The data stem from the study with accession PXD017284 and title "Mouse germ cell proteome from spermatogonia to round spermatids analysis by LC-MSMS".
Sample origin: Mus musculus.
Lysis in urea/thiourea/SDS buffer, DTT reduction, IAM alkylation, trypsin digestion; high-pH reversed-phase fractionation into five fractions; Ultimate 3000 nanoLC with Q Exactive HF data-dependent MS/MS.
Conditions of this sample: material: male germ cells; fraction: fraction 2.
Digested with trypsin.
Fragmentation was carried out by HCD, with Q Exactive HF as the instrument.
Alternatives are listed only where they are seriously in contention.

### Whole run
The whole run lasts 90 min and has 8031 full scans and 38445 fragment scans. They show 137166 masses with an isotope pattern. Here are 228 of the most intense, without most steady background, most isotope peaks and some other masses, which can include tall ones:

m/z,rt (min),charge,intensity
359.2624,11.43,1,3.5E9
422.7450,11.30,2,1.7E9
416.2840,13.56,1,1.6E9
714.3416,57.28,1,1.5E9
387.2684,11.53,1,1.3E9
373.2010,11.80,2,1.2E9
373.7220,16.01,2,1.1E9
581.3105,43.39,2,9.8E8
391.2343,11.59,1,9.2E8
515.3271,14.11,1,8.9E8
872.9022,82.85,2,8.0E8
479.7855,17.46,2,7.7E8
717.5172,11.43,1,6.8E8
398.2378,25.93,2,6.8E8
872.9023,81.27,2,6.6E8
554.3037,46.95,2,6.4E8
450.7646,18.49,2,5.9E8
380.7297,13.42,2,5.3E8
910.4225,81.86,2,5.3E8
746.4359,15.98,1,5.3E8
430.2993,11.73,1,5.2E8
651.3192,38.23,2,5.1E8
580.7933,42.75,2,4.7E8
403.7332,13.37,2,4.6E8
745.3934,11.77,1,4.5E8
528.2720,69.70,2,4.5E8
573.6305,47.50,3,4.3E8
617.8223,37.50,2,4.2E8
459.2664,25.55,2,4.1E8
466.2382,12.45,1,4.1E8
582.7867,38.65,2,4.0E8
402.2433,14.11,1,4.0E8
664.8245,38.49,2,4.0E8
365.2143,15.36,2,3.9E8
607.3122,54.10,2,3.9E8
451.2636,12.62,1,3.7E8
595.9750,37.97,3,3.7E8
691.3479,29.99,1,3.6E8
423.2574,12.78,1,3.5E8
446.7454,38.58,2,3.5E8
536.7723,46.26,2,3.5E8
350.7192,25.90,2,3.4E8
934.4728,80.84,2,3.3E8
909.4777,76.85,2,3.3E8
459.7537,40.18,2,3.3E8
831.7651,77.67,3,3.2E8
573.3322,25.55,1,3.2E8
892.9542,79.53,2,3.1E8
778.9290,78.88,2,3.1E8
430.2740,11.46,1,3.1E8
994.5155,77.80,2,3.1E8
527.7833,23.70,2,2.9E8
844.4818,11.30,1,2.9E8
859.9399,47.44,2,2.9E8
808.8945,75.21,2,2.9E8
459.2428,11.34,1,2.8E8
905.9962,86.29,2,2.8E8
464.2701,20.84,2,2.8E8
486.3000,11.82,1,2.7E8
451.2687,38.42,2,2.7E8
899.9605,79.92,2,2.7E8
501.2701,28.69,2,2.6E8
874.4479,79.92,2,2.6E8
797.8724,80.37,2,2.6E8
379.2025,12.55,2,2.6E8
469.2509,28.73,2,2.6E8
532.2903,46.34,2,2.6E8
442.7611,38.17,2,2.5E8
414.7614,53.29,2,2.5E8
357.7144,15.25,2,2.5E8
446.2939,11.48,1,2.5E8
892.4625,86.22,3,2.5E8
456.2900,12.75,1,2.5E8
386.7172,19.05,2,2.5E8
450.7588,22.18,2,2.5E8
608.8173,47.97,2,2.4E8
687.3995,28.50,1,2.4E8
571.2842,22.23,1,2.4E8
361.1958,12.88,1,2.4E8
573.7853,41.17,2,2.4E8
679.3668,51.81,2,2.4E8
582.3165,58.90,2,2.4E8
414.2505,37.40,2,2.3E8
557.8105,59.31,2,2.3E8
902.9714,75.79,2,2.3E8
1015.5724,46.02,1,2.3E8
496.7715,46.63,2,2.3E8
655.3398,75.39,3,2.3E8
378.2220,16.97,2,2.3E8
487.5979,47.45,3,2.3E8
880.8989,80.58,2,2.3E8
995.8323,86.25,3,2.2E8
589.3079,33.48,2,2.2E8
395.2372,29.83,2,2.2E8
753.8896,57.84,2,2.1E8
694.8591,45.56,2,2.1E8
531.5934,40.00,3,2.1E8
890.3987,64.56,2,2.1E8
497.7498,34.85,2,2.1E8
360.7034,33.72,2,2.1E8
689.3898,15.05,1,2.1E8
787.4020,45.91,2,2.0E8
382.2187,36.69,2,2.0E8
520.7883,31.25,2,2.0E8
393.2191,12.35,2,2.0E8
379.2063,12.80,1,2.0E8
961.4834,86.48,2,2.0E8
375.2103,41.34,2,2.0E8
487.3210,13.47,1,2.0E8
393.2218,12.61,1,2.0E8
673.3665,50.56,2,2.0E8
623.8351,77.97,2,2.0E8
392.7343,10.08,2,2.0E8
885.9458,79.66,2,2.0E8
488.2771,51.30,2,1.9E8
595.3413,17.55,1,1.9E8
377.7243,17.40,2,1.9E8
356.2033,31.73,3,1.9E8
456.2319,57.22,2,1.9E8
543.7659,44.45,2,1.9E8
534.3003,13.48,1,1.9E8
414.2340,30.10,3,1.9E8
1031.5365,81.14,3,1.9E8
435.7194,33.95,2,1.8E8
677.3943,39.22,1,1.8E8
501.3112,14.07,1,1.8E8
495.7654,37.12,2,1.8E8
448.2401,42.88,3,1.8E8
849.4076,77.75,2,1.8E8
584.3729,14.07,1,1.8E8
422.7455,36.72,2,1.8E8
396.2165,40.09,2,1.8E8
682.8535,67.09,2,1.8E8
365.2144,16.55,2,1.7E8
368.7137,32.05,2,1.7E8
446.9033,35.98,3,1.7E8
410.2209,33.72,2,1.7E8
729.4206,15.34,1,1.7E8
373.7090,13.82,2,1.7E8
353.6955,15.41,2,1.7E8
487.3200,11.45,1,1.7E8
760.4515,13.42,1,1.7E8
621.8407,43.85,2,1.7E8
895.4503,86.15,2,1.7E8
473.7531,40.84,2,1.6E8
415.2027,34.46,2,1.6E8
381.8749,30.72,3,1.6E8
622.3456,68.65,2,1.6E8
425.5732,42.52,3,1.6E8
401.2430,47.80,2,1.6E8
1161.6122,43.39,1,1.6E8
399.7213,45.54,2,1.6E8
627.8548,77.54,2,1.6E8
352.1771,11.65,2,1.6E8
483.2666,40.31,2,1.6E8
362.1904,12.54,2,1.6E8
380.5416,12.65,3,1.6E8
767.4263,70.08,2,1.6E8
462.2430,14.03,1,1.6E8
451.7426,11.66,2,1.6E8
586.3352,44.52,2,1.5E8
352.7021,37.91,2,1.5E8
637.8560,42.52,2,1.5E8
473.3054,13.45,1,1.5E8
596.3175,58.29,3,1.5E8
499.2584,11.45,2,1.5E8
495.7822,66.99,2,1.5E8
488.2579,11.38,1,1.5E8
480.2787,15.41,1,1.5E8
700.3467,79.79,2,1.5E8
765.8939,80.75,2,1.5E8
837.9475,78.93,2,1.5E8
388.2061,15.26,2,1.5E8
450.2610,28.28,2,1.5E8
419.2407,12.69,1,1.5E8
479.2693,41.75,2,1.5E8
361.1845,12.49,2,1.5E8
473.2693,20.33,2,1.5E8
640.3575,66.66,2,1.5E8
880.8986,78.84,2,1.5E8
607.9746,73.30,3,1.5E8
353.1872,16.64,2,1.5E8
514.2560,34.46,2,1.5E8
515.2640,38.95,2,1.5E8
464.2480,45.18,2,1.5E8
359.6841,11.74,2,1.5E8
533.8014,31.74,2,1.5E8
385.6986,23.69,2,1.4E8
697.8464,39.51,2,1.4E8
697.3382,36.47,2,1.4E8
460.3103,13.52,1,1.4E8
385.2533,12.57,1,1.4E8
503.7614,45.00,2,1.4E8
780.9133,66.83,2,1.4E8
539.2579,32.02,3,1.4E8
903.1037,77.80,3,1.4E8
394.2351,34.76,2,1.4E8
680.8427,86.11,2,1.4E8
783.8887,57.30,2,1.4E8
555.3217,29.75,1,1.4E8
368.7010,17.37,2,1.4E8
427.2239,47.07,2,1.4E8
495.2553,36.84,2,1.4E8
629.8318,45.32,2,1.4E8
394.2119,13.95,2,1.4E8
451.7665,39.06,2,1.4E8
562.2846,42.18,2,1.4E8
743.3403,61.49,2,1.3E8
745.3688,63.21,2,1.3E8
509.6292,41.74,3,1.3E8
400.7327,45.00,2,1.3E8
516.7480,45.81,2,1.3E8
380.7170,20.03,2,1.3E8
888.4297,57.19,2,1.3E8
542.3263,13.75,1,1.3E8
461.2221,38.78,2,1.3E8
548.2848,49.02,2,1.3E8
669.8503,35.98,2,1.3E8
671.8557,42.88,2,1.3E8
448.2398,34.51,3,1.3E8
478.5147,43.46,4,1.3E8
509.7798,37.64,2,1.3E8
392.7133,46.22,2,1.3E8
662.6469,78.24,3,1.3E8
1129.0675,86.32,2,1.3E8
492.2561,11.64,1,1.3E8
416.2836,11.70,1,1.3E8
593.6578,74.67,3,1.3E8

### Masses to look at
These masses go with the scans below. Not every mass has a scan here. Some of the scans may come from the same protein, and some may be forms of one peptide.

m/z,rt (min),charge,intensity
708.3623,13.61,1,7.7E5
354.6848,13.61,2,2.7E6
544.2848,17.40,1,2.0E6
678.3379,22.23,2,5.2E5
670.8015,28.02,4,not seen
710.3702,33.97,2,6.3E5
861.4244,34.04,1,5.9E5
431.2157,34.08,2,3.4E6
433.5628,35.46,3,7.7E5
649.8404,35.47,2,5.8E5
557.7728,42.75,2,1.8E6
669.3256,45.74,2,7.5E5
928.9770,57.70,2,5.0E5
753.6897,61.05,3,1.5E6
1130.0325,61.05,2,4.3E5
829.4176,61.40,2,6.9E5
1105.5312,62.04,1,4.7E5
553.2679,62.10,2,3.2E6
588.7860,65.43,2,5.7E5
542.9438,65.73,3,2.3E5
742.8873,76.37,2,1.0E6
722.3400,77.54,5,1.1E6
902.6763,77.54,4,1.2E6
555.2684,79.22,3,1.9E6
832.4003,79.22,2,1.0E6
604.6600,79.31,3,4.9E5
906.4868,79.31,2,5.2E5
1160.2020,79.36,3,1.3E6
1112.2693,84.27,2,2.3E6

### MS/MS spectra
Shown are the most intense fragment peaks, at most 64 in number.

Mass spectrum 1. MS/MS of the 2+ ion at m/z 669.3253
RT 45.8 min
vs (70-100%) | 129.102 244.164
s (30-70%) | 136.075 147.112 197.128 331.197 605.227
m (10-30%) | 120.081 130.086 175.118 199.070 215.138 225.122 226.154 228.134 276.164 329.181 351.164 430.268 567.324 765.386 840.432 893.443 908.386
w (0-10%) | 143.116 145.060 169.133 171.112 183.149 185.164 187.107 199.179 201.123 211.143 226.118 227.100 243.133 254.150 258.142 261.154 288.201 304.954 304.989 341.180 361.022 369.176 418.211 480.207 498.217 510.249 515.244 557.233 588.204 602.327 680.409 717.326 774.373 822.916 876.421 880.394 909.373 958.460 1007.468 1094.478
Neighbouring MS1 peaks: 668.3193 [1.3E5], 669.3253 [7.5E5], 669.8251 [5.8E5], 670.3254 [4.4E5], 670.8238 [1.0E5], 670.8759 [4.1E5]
First choice: [-17.0265]-QLGSEC[+57.0215]LHVSPK
Probability: 0.99
From: Acyl-coenzyme A thioesterase 1 (Acot1, O55137)
Labelled peaks: y1 = 147.112; y2 = 244.164; y3 = 331.197; y4 = 430.268; y5 = 567.324; y6 = 680.409; y7 = 840.432; b2 = 225.122; b4 = 369.176; b5 = 498.217; b8 = 908.386; b9 = 1007.468; b10 = 1094.478; y1-18 = 129.102; y1-17 = 130.086; y2-18 = 226.154; b4-18 = 351.164; b5-18 = 480.207; a2 = 197.128; a3 = 254.150; a4 = 341.180; a8 = 880.394; internal-LG-28 = 143.116; internal-GS = 145.060; internal-LG = 171.112; internal-VS = 187.107; internal-LGS = 258.142; internal-C[+57.0215]LHV = 510.249
Further peaks fit a co-eluting peptide: MGSGIQYGDAALR [z=2] - y1 = 175.118; y2 = 288.201; y6 = 602.327; y7 = 765.386; y8 = 893.443; b9 = 909.373

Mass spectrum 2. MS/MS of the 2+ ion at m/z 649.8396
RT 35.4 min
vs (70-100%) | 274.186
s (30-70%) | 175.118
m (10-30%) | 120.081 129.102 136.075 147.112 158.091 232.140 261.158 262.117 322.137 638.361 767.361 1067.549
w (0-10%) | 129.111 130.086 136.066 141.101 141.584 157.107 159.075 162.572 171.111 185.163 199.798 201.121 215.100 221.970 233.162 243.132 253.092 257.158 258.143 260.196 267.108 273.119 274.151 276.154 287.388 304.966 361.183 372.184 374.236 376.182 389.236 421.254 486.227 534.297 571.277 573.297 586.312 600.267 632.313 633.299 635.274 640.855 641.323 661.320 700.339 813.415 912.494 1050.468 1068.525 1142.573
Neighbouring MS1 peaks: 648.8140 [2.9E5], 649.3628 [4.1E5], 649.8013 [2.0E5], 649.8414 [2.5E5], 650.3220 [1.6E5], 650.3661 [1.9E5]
First choice: RGPLVDIGSGDGR
Probability: 0.90
From: ATP synthase subunit C lysine N-methyltransferase (Atpsckmt, Q9D1Z3)
Labelled peaks: y1 = 175.118; y2 = 232.140; y7 = 661.320; y12 = 1142.573; b6 = 638.361; b11 = 1067.549; y1-18 = 157.107; y1-17 = 158.091; y11-17 = 1068.525; a1 = 129.111; p-17^2 = 641.323; internal-IGS = 258.143

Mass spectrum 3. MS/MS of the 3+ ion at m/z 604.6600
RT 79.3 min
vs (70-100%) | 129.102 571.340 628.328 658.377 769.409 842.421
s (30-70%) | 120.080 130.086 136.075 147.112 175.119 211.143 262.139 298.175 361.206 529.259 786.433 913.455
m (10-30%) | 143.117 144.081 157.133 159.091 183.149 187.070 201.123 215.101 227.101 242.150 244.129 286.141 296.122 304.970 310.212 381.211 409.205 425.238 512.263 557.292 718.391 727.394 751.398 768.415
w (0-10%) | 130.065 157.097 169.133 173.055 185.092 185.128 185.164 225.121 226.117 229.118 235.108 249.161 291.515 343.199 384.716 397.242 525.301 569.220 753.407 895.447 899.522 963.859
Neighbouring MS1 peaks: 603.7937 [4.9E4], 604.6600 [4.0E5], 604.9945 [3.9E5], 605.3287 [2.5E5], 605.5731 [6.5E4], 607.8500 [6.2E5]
First choice: DGLKDVVDALQSPLVDK
Probability: 0.99
From: Acyl-coenzyme A thioesterase 1 (Acot1, O55137)
Labelled peaks: y1 = 147.112; y2 = 262.139; y3 = 361.206; y5 = 571.340; y6 = 658.377; y7 = 786.433; y8 = 899.522; b2 = 173.055; b3 = 286.141; b5 = 529.259; b6 = 628.328; b7 = 727.394; b8 = 842.421; b9 = 913.455; y1-18 = 129.102; y1-17 = 130.086; y2-18 = 244.129; y3-18 = 343.199; y7-18 = 768.415; y7-17 = 769.409; y7-18^2 = 384.716; b9-18 = 895.447; internal-SP-28 = 157.097; internal-AL-28 = 157.133; internal-PL-28 = 183.149; internal-SP = 185.092; internal-AL = 185.128; internal-DA = 187.070; internal-PL = 211.143; internal-DV = 215.101; internal-LQ = 242.150; internal-SPL = 298.175; internal-PLV = 310.212; internal-SPLV = 397.242; internal-PLVD = 425.238

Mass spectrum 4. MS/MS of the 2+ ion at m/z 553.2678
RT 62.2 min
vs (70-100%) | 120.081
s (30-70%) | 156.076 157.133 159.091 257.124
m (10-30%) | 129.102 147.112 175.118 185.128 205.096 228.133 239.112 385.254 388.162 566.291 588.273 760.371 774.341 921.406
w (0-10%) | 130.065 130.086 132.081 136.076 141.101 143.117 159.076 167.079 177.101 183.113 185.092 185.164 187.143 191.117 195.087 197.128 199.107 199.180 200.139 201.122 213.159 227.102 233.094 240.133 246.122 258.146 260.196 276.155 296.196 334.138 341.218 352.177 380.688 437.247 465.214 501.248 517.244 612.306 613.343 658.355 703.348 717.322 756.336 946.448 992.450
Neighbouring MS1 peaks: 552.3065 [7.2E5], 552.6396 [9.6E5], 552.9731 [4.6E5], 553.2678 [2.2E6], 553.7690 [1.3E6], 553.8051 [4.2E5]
First choice: LAFGESLMTH
Probability: 0.99
From: Bleomycin hydrolase (Blmh, Q8R016)
Labelled peaks: y1 = 156.076; y2 = 257.124; y3 = 388.162; y4 = 501.248; y5 = 588.273; y6 = 717.322; y7 = 774.341; y8 = 921.406; y9 = 992.450; b2 = 185.128; y2-18 = 239.112; y7-18 = 756.336; a2 = 157.133; internal-FG-28 = 177.101; internal-SL-18 = 183.113; internal-SL = 201.122; internal-FG = 205.096; internal-MT = 233.094; internal-FGE = 334.138; imm. F = 120.081

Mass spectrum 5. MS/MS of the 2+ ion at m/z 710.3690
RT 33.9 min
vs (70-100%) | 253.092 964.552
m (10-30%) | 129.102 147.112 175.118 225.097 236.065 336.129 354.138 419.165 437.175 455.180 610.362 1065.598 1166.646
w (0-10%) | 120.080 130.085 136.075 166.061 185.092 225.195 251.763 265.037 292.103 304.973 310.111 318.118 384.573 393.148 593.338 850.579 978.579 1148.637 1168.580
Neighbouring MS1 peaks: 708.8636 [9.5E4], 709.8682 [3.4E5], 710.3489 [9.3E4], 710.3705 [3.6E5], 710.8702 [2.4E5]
First choice: DHTTPGTVPAGPLR as its M+1 isotope
Probability: 0.90
From: Zinc finger protein 516 (Znf516, Q7TSH3)
Labelled peaks: y1 = 175.118; y6 = 610.362; y10 = 964.552; y11 = 1065.598; y12 = 1166.646; b2 = 253.092; b3 = 354.138; y6-17 = 593.338; y12-18 = 1148.637; b3-18 = 336.129; b4-18 = 437.175; a2 = 225.097

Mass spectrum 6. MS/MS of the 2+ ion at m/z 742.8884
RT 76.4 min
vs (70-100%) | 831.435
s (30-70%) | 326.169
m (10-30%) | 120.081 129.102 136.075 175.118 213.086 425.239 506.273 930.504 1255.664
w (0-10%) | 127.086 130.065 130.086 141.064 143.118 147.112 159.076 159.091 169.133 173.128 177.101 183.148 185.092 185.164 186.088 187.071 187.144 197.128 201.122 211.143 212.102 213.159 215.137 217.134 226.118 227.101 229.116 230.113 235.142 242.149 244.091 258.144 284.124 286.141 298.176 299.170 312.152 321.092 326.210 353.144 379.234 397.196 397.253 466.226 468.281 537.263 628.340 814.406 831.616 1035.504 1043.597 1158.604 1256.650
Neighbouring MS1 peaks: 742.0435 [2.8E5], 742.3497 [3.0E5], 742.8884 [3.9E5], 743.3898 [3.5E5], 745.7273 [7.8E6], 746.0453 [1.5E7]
First choice: ASAPDLVPLDLSMR
Probability: 0.99
From: Zinc finger protein 516 (Znf516, Q7TSH3)
Labelled peaks: y1 = 175.118; y4 = 506.273; y7 = 831.435; y8 = 930.504; y9 = 1043.597; y10 = 1158.604; y11 = 1255.664; y11^2 = 628.340; b2 = 159.076; b3 = 230.113; y7-17 = 814.406; b2-18 = 141.064; b3-18 = 212.102; b6-18 = 537.263; internal-VP-28 = 169.133; internal-LS-28 = 173.128; internal-PL-28 = 183.148; internal-PD-28 = 185.092; internal-LV-28 = 185.164; internal-VP = 197.128; internal-LS = 201.122; internal-PL = 211.143; internal-PD = 213.086; internal-LV = 213.159; internal-DL = 229.116; internal-APD = 284.124; internal-PDL = 326.169; internal-PDLV = 425.239

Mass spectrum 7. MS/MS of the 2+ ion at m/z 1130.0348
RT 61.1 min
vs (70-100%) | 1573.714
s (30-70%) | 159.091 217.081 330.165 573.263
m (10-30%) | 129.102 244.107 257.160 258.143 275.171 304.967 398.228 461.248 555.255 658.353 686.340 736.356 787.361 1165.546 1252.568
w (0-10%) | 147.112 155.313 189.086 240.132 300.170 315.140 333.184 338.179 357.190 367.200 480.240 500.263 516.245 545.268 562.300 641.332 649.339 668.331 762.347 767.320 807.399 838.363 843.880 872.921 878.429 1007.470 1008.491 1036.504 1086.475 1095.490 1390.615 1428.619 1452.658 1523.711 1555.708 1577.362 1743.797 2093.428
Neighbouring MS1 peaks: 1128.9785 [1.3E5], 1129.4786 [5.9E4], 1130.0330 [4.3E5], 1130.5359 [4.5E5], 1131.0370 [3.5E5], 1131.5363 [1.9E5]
First choice: SELWGLPSHSESAAASSTWQK
Probability: 0.99
From: Nuclear receptor-binding factor 2 (Nrbf2, Q8VCQ3)
Labelled peaks: y1 = 147.112; y2 = 275.171; y3 = 461.248; y4 = 562.300; y5 = 649.339; y6 = 736.356; y7 = 807.399; y8 = 878.429; y10 = 1036.504; y11 = 1165.546; y12 = 1252.568; y15 = 1573.714; y15^2 = 787.361; y17 = 1743.797; b2 = 217.081; b3 = 330.165; b4 = 516.245; b5 = 573.263; b6 = 686.340; b9 = 1007.470; b14 = 1452.658; b15 = 1523.711; b15^2 = 762.347; y1-18 = 129.102; y2-18 = 257.160; y2-17 = 258.143; y4-17 = 545.268; y15-18 = 1555.708; b5-18 = 555.255; b6-18 = 668.331; a2 = 189.086; a6 = 658.353; internal-WG = 244.107; internal-LW = 300.170; internal-LWG = 357.190; imm. W = 159.091

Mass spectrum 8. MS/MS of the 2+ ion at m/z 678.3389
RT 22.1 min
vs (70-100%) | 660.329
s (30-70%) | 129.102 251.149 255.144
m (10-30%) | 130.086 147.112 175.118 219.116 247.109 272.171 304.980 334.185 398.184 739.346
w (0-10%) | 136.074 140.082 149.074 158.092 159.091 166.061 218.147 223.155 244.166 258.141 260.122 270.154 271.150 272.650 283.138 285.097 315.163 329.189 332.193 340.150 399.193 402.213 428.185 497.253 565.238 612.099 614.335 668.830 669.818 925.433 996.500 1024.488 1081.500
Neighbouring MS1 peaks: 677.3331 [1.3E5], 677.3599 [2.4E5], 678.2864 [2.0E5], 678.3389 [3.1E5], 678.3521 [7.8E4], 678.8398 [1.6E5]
First choice: GGRPNQEWVGQK
Probability: 0.99
From: ATP synthase subunit C lysine N-methyltransferase (Atpsckmt, Q9D1Z3)
Labelled peaks: y1 = 147.112; y3 = 332.193; b3 = 271.150; b7 = 739.346; b8 = 925.433; b9 = 1024.488; b10 = 1081.500; y1-18 = 129.102; y1-17 = 130.086; y2-17 = 258.141; y3-17 = 315.163; a9 = 996.500; p-17^2 = 669.818; imm. W = 159.091

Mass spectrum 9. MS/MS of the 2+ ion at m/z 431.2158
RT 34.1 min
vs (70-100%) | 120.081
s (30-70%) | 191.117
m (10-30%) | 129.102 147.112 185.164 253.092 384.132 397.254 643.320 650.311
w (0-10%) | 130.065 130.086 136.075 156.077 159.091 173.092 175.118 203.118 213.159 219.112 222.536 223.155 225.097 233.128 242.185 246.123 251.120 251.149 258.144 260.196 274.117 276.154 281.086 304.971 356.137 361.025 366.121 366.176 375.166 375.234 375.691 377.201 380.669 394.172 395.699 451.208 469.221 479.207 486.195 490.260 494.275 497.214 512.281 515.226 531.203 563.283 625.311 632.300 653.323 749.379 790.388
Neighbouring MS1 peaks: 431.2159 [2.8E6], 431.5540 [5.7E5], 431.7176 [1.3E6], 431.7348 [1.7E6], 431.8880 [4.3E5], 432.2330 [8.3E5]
First choice: AFMDHLK
Probability: 0.99
From: E3 ubiquitin-protein ligase UBR2 (Ubr2, Q6WKZ8) (or a close relative)
Labelled peaks: y1 = 147.112; y2 = 260.196; y3 = 397.254; y4 = 512.281; y5 = 643.320; y6 = 790.388; y6^2 = 395.699; b2 = 219.112; y1-18 = 129.102; y1-17 = 130.086; y2-18 = 242.185; y4-18 = 494.275; y5-18 = 625.311; a2 = 191.117; internal-HL-28 = 223.155; internal-DH-28 = 225.097; internal-HL = 251.149; internal-DH = 253.092; internal-DHL = 366.176; internal-MDH = 384.132; internal-MDHL = 497.214; internal-FMDH = 531.203; imm. F = 120.081

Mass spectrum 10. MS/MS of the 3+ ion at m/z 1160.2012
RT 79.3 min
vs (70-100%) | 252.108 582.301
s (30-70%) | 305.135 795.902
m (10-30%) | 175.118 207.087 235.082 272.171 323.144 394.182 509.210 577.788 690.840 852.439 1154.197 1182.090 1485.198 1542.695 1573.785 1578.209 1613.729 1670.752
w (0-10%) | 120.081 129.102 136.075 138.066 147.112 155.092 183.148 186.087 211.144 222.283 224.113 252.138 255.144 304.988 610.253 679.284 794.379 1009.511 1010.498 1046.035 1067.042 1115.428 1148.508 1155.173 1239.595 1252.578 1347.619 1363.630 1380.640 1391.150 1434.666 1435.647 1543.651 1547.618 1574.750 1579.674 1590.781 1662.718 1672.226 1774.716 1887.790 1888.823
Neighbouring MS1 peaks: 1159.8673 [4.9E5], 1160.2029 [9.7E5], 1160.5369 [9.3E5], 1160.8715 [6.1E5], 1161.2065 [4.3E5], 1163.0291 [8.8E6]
First choice: HNAADTSSSEDTEAMNIIPIPEGFRPDFYPR as its M+1 isotope
Probability: 0.99
From: E3 ubiquitin-protein ligase UBR2 (Ubr2, Q6WKZ8)
Labelled peaks: y1 = 175.118; y2 = 272.171; y4 = 582.301; y6 = 794.379; y9^2 = 577.788; y11 = 1380.640; y11^2 = 690.840; y13 = 1590.781; y13^2 = 795.902; y14^2 = 852.439; y18^2 = 1067.042; y20^2 = 1182.090; y21^2 = 1239.595; y23^2 = 1347.619; y25^2 = 1434.666; y26^2 = 1485.198; y27^2 = 1542.695; y28^2 = 1578.209; y29^2 = 1613.729; y30^2 = 1670.752; b2 = 252.108; b3 = 323.144; b4 = 394.182; b5 = 509.210; b6 = 610.253; b11 = 1115.428; b15 = 1547.618; b17 = 1774.716; b18 = 1887.790; b26^2 = 1391.150; y2-17 = 255.144; y11-17 = 1363.630; y13-17 = 1573.785; b2-17 = 235.082; b3-18 = 305.135; b7-18 = 679.284; a2 = 224.113; p-17^3 = 1154.197; internal-IP-28 = 183.148; internal-NA = 186.087; internal-IP = 211.144; imm. F = 120.081; imm. Y = 136.075

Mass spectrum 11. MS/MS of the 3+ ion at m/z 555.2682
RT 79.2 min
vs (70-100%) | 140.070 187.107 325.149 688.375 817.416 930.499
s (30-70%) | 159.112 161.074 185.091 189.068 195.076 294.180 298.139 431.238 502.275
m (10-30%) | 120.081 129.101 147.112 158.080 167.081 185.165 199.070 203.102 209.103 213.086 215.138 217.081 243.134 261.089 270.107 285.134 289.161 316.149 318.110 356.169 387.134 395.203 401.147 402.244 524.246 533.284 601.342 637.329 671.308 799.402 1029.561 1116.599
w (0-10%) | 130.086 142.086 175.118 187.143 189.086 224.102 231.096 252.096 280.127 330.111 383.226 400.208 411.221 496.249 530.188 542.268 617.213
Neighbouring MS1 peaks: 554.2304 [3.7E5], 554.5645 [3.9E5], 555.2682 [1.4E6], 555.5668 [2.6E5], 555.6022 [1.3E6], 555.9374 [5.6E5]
First choice: ETGMESVIESVAHFK
Probability: 0.99
From: E3 ubiquitin-protein ligase UBR2 (Ubr2, Q6WKZ8)
Labelled peaks: y1 = 147.112; y2 = 294.180; y3 = 431.238; y4 = 502.275; y5 = 601.342; y6 = 688.375; y7 = 817.416; y8 = 930.499; y9 = 1029.561; y10 = 1116.599; b2 = 231.096; y1-18 = 129.101; y1-17 = 130.086; y7-18 = 799.402; y7-18^2 = 400.208; b2-18 = 213.086; b3-18 = 270.107; b4-18 = 401.147; b5-18 = 530.188; a2 = 203.102; internal-ESV-18 = 298.139; internal-ESV = 316.149; internal-GME = 318.110; internal-AHF = 356.169; internal-SVAH = 395.203; imm. F = 120.081

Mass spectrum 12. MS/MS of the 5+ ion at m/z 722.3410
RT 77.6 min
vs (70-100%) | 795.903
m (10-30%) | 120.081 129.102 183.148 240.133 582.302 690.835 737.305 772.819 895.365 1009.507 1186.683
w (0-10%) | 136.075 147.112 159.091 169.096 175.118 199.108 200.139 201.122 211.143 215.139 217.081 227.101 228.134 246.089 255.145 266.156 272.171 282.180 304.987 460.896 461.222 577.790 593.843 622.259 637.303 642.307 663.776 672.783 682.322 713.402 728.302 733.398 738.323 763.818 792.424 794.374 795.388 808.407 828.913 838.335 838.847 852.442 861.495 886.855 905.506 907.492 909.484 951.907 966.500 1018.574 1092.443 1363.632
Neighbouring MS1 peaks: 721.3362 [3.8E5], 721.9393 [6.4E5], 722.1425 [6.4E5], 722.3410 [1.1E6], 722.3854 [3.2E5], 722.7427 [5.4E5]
First choice: KHNAADTSSSEDTEAMNIIPIPEGFRPDFYPR as its M+2 isotope
Probability: 0.98
From: E3 ubiquitin-protein ligase UBR2 (Ubr2, Q6WKZ8)
Labelled peaks: y1 = 175.118; y2 = 272.171; y4 = 582.302; y6 = 794.374; y9^2 = 577.790; y10^2 = 642.307; y11^2 = 690.835; y11^3 = 460.896; y13^2 = 795.903; y14^2 = 852.442; b2 = 266.156; b6 = 637.303; b12^2 = 622.259; b13^2 = 672.783; b14^2 = 737.305; b15^2 = 772.819; b16^2 = 838.335; b17^2 = 895.365; b18^2 = 951.907; y2-17 = 255.145; y11-17 = 1363.632; y11-17^2 = 682.322; b13-18^2 = 663.776; b14-18^2 = 728.302; b15-18^2 = 763.818; b17-17^2 = 886.855; internal-IP-28 = 183.148; internal-PE-28 = 199.108; internal-NI-28 = 200.139; internal-IP = 211.143; internal-DT = 217.081; internal-PE = 227.101; internal-NI = 228.134; internal-MN = 246.089; imm. F = 120.081; imm. Y = 136.075

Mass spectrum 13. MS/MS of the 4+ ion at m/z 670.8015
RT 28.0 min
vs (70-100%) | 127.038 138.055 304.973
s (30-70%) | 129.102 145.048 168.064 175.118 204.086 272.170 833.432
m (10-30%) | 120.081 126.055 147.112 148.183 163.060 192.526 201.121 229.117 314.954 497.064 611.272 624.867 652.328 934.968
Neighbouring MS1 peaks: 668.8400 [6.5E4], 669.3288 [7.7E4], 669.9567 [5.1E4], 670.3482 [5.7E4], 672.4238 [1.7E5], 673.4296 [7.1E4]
First choice: no reliable match

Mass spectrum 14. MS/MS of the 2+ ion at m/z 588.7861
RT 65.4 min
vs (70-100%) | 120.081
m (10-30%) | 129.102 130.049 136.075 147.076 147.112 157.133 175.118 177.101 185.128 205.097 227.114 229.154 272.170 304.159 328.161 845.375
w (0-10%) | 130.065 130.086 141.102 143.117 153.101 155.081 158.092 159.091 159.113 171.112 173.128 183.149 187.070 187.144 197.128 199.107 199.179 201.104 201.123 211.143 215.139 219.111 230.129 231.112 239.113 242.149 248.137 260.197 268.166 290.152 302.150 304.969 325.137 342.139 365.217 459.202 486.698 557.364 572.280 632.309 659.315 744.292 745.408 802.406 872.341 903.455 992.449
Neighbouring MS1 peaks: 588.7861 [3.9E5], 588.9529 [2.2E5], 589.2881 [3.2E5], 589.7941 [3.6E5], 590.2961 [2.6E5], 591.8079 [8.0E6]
Compared with scan 4, this peptide measures about 71.04 Da heavier. Recurring here: that scan's b2. Moved by the same mass: that scan's y1 to 227.114 (y2 here), y2 to 328.161 (y3 here), y3 to 459.202 (y4 here), y4 to 572.280 (y5 here), y5 to 659.315 (y6 here).
First choice: LAFGESLMTHA
Probability: 0.99
From: Bleomycin hydrolase (Blmh, Q8R016)
Labelled peaks: y2 = 227.114; y3 = 328.161; y4 = 459.202; y5 = 572.280; y6 = 659.315; y8 = 845.375; y9 = 992.449; b2 = 185.128; a2 = 157.133; imm. F = 120.081

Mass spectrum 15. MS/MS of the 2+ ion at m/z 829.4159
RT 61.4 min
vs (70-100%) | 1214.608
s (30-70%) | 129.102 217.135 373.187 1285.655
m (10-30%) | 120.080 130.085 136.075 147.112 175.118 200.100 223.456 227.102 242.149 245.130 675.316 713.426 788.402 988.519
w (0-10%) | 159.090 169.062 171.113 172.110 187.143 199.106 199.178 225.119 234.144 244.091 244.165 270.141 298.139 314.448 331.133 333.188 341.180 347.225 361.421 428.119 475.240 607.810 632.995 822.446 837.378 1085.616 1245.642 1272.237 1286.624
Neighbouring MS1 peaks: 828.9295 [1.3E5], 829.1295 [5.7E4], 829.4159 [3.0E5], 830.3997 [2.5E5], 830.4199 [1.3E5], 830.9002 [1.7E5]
First choice: MLQAPESILAEHYR
Probability: 0.99
From: Nucleoside diphosphate kinase, mitochondrial (Nme4, Q9WV84)
Labelled peaks: y1 = 175.118; y3 = 475.240; y5 = 675.316; y6 = 788.402; y8 = 988.519; y10 = 1214.608; y10^2 = 607.810; y11 = 1285.655; b2 = 245.130; b3 = 373.187; a2 = 217.135; internal-PE-28 = 199.106; internal-QA = 200.100; internal-PE = 227.102; internal-LQ = 242.149; internal-APE = 298.139; imm. Y = 136.075

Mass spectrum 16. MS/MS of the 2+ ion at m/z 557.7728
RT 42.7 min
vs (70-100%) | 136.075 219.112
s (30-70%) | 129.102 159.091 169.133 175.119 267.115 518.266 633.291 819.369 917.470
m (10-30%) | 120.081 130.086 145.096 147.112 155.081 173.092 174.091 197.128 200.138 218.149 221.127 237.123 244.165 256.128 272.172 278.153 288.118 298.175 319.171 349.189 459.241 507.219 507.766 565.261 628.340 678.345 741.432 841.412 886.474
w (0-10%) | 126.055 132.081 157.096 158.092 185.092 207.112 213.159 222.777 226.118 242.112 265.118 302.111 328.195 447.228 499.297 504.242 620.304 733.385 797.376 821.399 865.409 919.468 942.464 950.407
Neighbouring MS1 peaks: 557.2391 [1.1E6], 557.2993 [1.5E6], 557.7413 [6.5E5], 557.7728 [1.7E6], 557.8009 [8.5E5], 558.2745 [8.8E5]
First choice: ATTYLSEAMK
Probability: 0.99
From: Nuclear receptor-binding factor 2 (Nrbf2, Q8VCQ3)
Labelled peaks: y1 = 147.112; y2 = 278.153; y3 = 349.189; y5 = 565.261; y6 = 678.345; y7 = 841.412; y8 = 942.464; b2 = 173.092; y1-18 = 129.102; y1-17 = 130.086; b2-18 = 155.081; b3-18 = 256.128; a2 = 145.096; internal-SEA = 288.118; imm. Y = 136.075
Further peaks fit a co-eluting peptide: YMWDAQSGR [z=2] - y1 = 175.119; y3 = 319.171; y4 = 447.228; y5 = 518.266; y6 = 633.291; y7 = 819.369; y8 = 950.407

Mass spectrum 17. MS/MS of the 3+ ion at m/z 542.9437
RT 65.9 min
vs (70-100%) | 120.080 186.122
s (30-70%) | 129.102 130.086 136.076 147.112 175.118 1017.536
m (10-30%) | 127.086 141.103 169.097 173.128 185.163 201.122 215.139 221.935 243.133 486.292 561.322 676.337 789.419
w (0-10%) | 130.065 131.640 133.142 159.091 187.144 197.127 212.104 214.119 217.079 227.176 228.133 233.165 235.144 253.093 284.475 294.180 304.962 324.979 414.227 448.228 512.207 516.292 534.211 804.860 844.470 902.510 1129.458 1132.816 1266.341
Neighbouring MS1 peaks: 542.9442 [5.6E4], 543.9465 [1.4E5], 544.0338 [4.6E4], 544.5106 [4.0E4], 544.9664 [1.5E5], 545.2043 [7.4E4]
First choice: NVGTTHDLLDIC[+57.0215]LR
Probability: 0.99
From: Bleomycin hydrolase (Blmh, Q8R016)
Labelled peaks: y1 = 175.118; y3 = 448.228; y4 = 561.322; y5 = 676.337; y6 = 789.419; y7 = 902.510; y8 = 1017.536; b2 = 214.119; a2 = 186.122

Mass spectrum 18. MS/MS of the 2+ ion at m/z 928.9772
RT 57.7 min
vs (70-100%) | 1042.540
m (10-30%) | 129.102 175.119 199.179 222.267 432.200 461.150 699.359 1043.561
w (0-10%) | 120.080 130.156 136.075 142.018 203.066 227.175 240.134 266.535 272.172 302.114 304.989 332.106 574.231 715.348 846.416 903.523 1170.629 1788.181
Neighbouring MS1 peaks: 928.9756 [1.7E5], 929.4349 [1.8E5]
First choice: ILSDEEKPVFGPLPC[+57.0215]R
Probability: 0.90
From: E3 ubiquitin-protein ligase UBR2 (Ubr2, Q6WKZ8)
Labelled peaks: y1 = 175.119; y3 = 432.200; y6 = 699.359; y7 = 846.416; y9 = 1042.540; y10 = 1170.629; b2 = 227.175; a2 = 199.179; internal-SD = 203.066; internal-SDE = 332.106; internal-SDEE = 461.150; imm. F = 120.080

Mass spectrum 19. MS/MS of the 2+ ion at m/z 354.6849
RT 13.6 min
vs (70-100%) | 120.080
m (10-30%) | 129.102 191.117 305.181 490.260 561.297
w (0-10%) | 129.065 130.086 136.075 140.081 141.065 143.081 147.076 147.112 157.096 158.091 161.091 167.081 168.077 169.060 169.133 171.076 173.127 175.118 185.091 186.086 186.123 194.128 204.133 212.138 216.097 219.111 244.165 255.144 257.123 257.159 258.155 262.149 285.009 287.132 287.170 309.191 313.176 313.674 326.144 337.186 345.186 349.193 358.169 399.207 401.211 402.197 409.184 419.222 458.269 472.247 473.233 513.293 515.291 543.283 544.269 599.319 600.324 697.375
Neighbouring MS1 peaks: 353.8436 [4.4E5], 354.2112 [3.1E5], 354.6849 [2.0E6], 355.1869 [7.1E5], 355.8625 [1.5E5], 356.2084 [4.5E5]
First choice: FAANTGK
Probability: 0.99
From: Nuclear receptor-binding factor 2 (Nrbf2, Q8VCQ3)
Labelled peaks: y1 = 147.112; y2 = 204.133; y3 = 305.181; y4 = 419.222; y5 = 490.260; y6 = 561.297; b2 = 219.111; y1-18 = 129.102; y1-17 = 130.086; y2-18 = 186.123; y3-18 = 287.170; y4-18 = 401.211; y4-17 = 402.197; y5-18 = 472.247; y5-17 = 473.233; y6-18 = 543.283; y6-17 = 544.269; a2 = 191.117; internal-AA = 143.081; internal-AN-28 = 158.091; internal-AN = 186.086; internal-NT = 216.097; internal-AAN = 257.123; internal-ANT = 287.132; internal-AANT = 358.169; imm. F = 120.080

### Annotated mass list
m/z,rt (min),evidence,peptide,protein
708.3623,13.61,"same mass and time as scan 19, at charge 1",FAANTGK,Nrbf2
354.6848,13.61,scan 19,FAANTGK,Nrbf2
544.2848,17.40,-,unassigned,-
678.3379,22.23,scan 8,GGRPNQEWVGQK,Atpsckmt
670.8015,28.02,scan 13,unassigned,-
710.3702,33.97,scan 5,DHTTPGTVPAGPLR as its M+1 isotope,Znf516
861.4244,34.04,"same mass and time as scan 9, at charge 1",AFMDHLK,Ubr2 (or a close relative)
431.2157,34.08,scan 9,AFMDHLK,Ubr2 (or a close relative)
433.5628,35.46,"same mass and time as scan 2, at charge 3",RGPLVDIGSGDGR,Atpsckmt
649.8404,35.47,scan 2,RGPLVDIGSGDGR,Atpsckmt
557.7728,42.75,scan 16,ATTYLSEAMK,Nrbf2
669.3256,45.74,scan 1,[-17.0265]-QLGSEC[+57.0215]LHVSPK,Acot1
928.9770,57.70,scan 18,ILSDEEKPVFGPLPC[+57.0215]R,Ubr2
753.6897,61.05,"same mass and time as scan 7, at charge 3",SELWGLPSHSESAAASSTWQK,Nrbf2
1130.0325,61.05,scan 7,SELWGLPSHSESAAASSTWQK,Nrbf2
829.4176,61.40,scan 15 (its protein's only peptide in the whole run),MLQAPESILAEHYR,Nme4 (rests on one peptide)
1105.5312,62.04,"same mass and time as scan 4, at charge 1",LAFGESLMTH,Blmh
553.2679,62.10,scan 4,LAFGESLMTH,Blmh
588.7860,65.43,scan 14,LAFGESLMTHA,Blmh
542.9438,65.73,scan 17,NVGTTHDLLDIC[+57.0215]LR,Blmh
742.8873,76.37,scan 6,ASAPDLVPLDLSMR,Znf516
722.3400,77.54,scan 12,KHNAADTSSSEDTEAMNIIPIPEGFRPDFYPR as its M+2 isotope,Ubr2
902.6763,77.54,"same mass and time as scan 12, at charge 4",KHNAADTSSSEDTEAMNIIPIPEGFRPDFYPR as its M+2 isotope,Ubr2
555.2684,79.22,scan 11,ETGMESVIESVAHFK,Ubr2
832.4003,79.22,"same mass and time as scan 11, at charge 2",ETGMESVIESVAHFK,Ubr2
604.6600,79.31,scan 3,DGLKDVVDALQSPLVDK,Acot1
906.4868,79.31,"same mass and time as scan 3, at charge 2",DGLKDVVDALQSPLVDK,Acot1
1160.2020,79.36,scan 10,HNAADTSSSEDTEAMNIIPIPEGFRPDFYPR as its M+1 isotope,Ubr2
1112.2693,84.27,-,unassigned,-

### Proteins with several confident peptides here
- Scans 1 and 3: 2 peptides of Acyl-coenzyme A thioesterase 1 (Acot1, O55137). These scans cover residues 287-303 and 407-418 of its 419 residues.
- Scans 2 and 8: 2 peptides of ATP synthase subunit C lysine N-methyltransferase (Atpsckmt, Q9D1Z3). These scans cover residues 84-96 and 213-224 of its 247 residues.
- Scans 4, 14 and 17: 3 peptides of Bleomycin hydrolase (Blmh, Q8R016). These scans cover residues 29-42 and 363-373 of its 455 residues.
- Scans 5 and 6: 2 peptides of Zinc finger protein 516 (Znf516, Q7TSH3). These scans cover residues 719-732 and 1141-1154 of its 1157 residues.
- Scans 7, 16 and 19: 3 peptides of Nuclear receptor-binding factor 2 (Nrbf2, Q8VCQ3). These scans cover residues 37-46 and 225-252 of its 287 residues.
- Scans 9, 10, 11, 12 and 18: 5 peptides of E3 ubiquitin-protein ligase UBR2 (Ubr2, Q6WKZ8). These scans cover residues 444-450, 807-821, 1263-1294 and 1346-1361 of its 1755 residues. 1 of the peptides could also come from a close relative.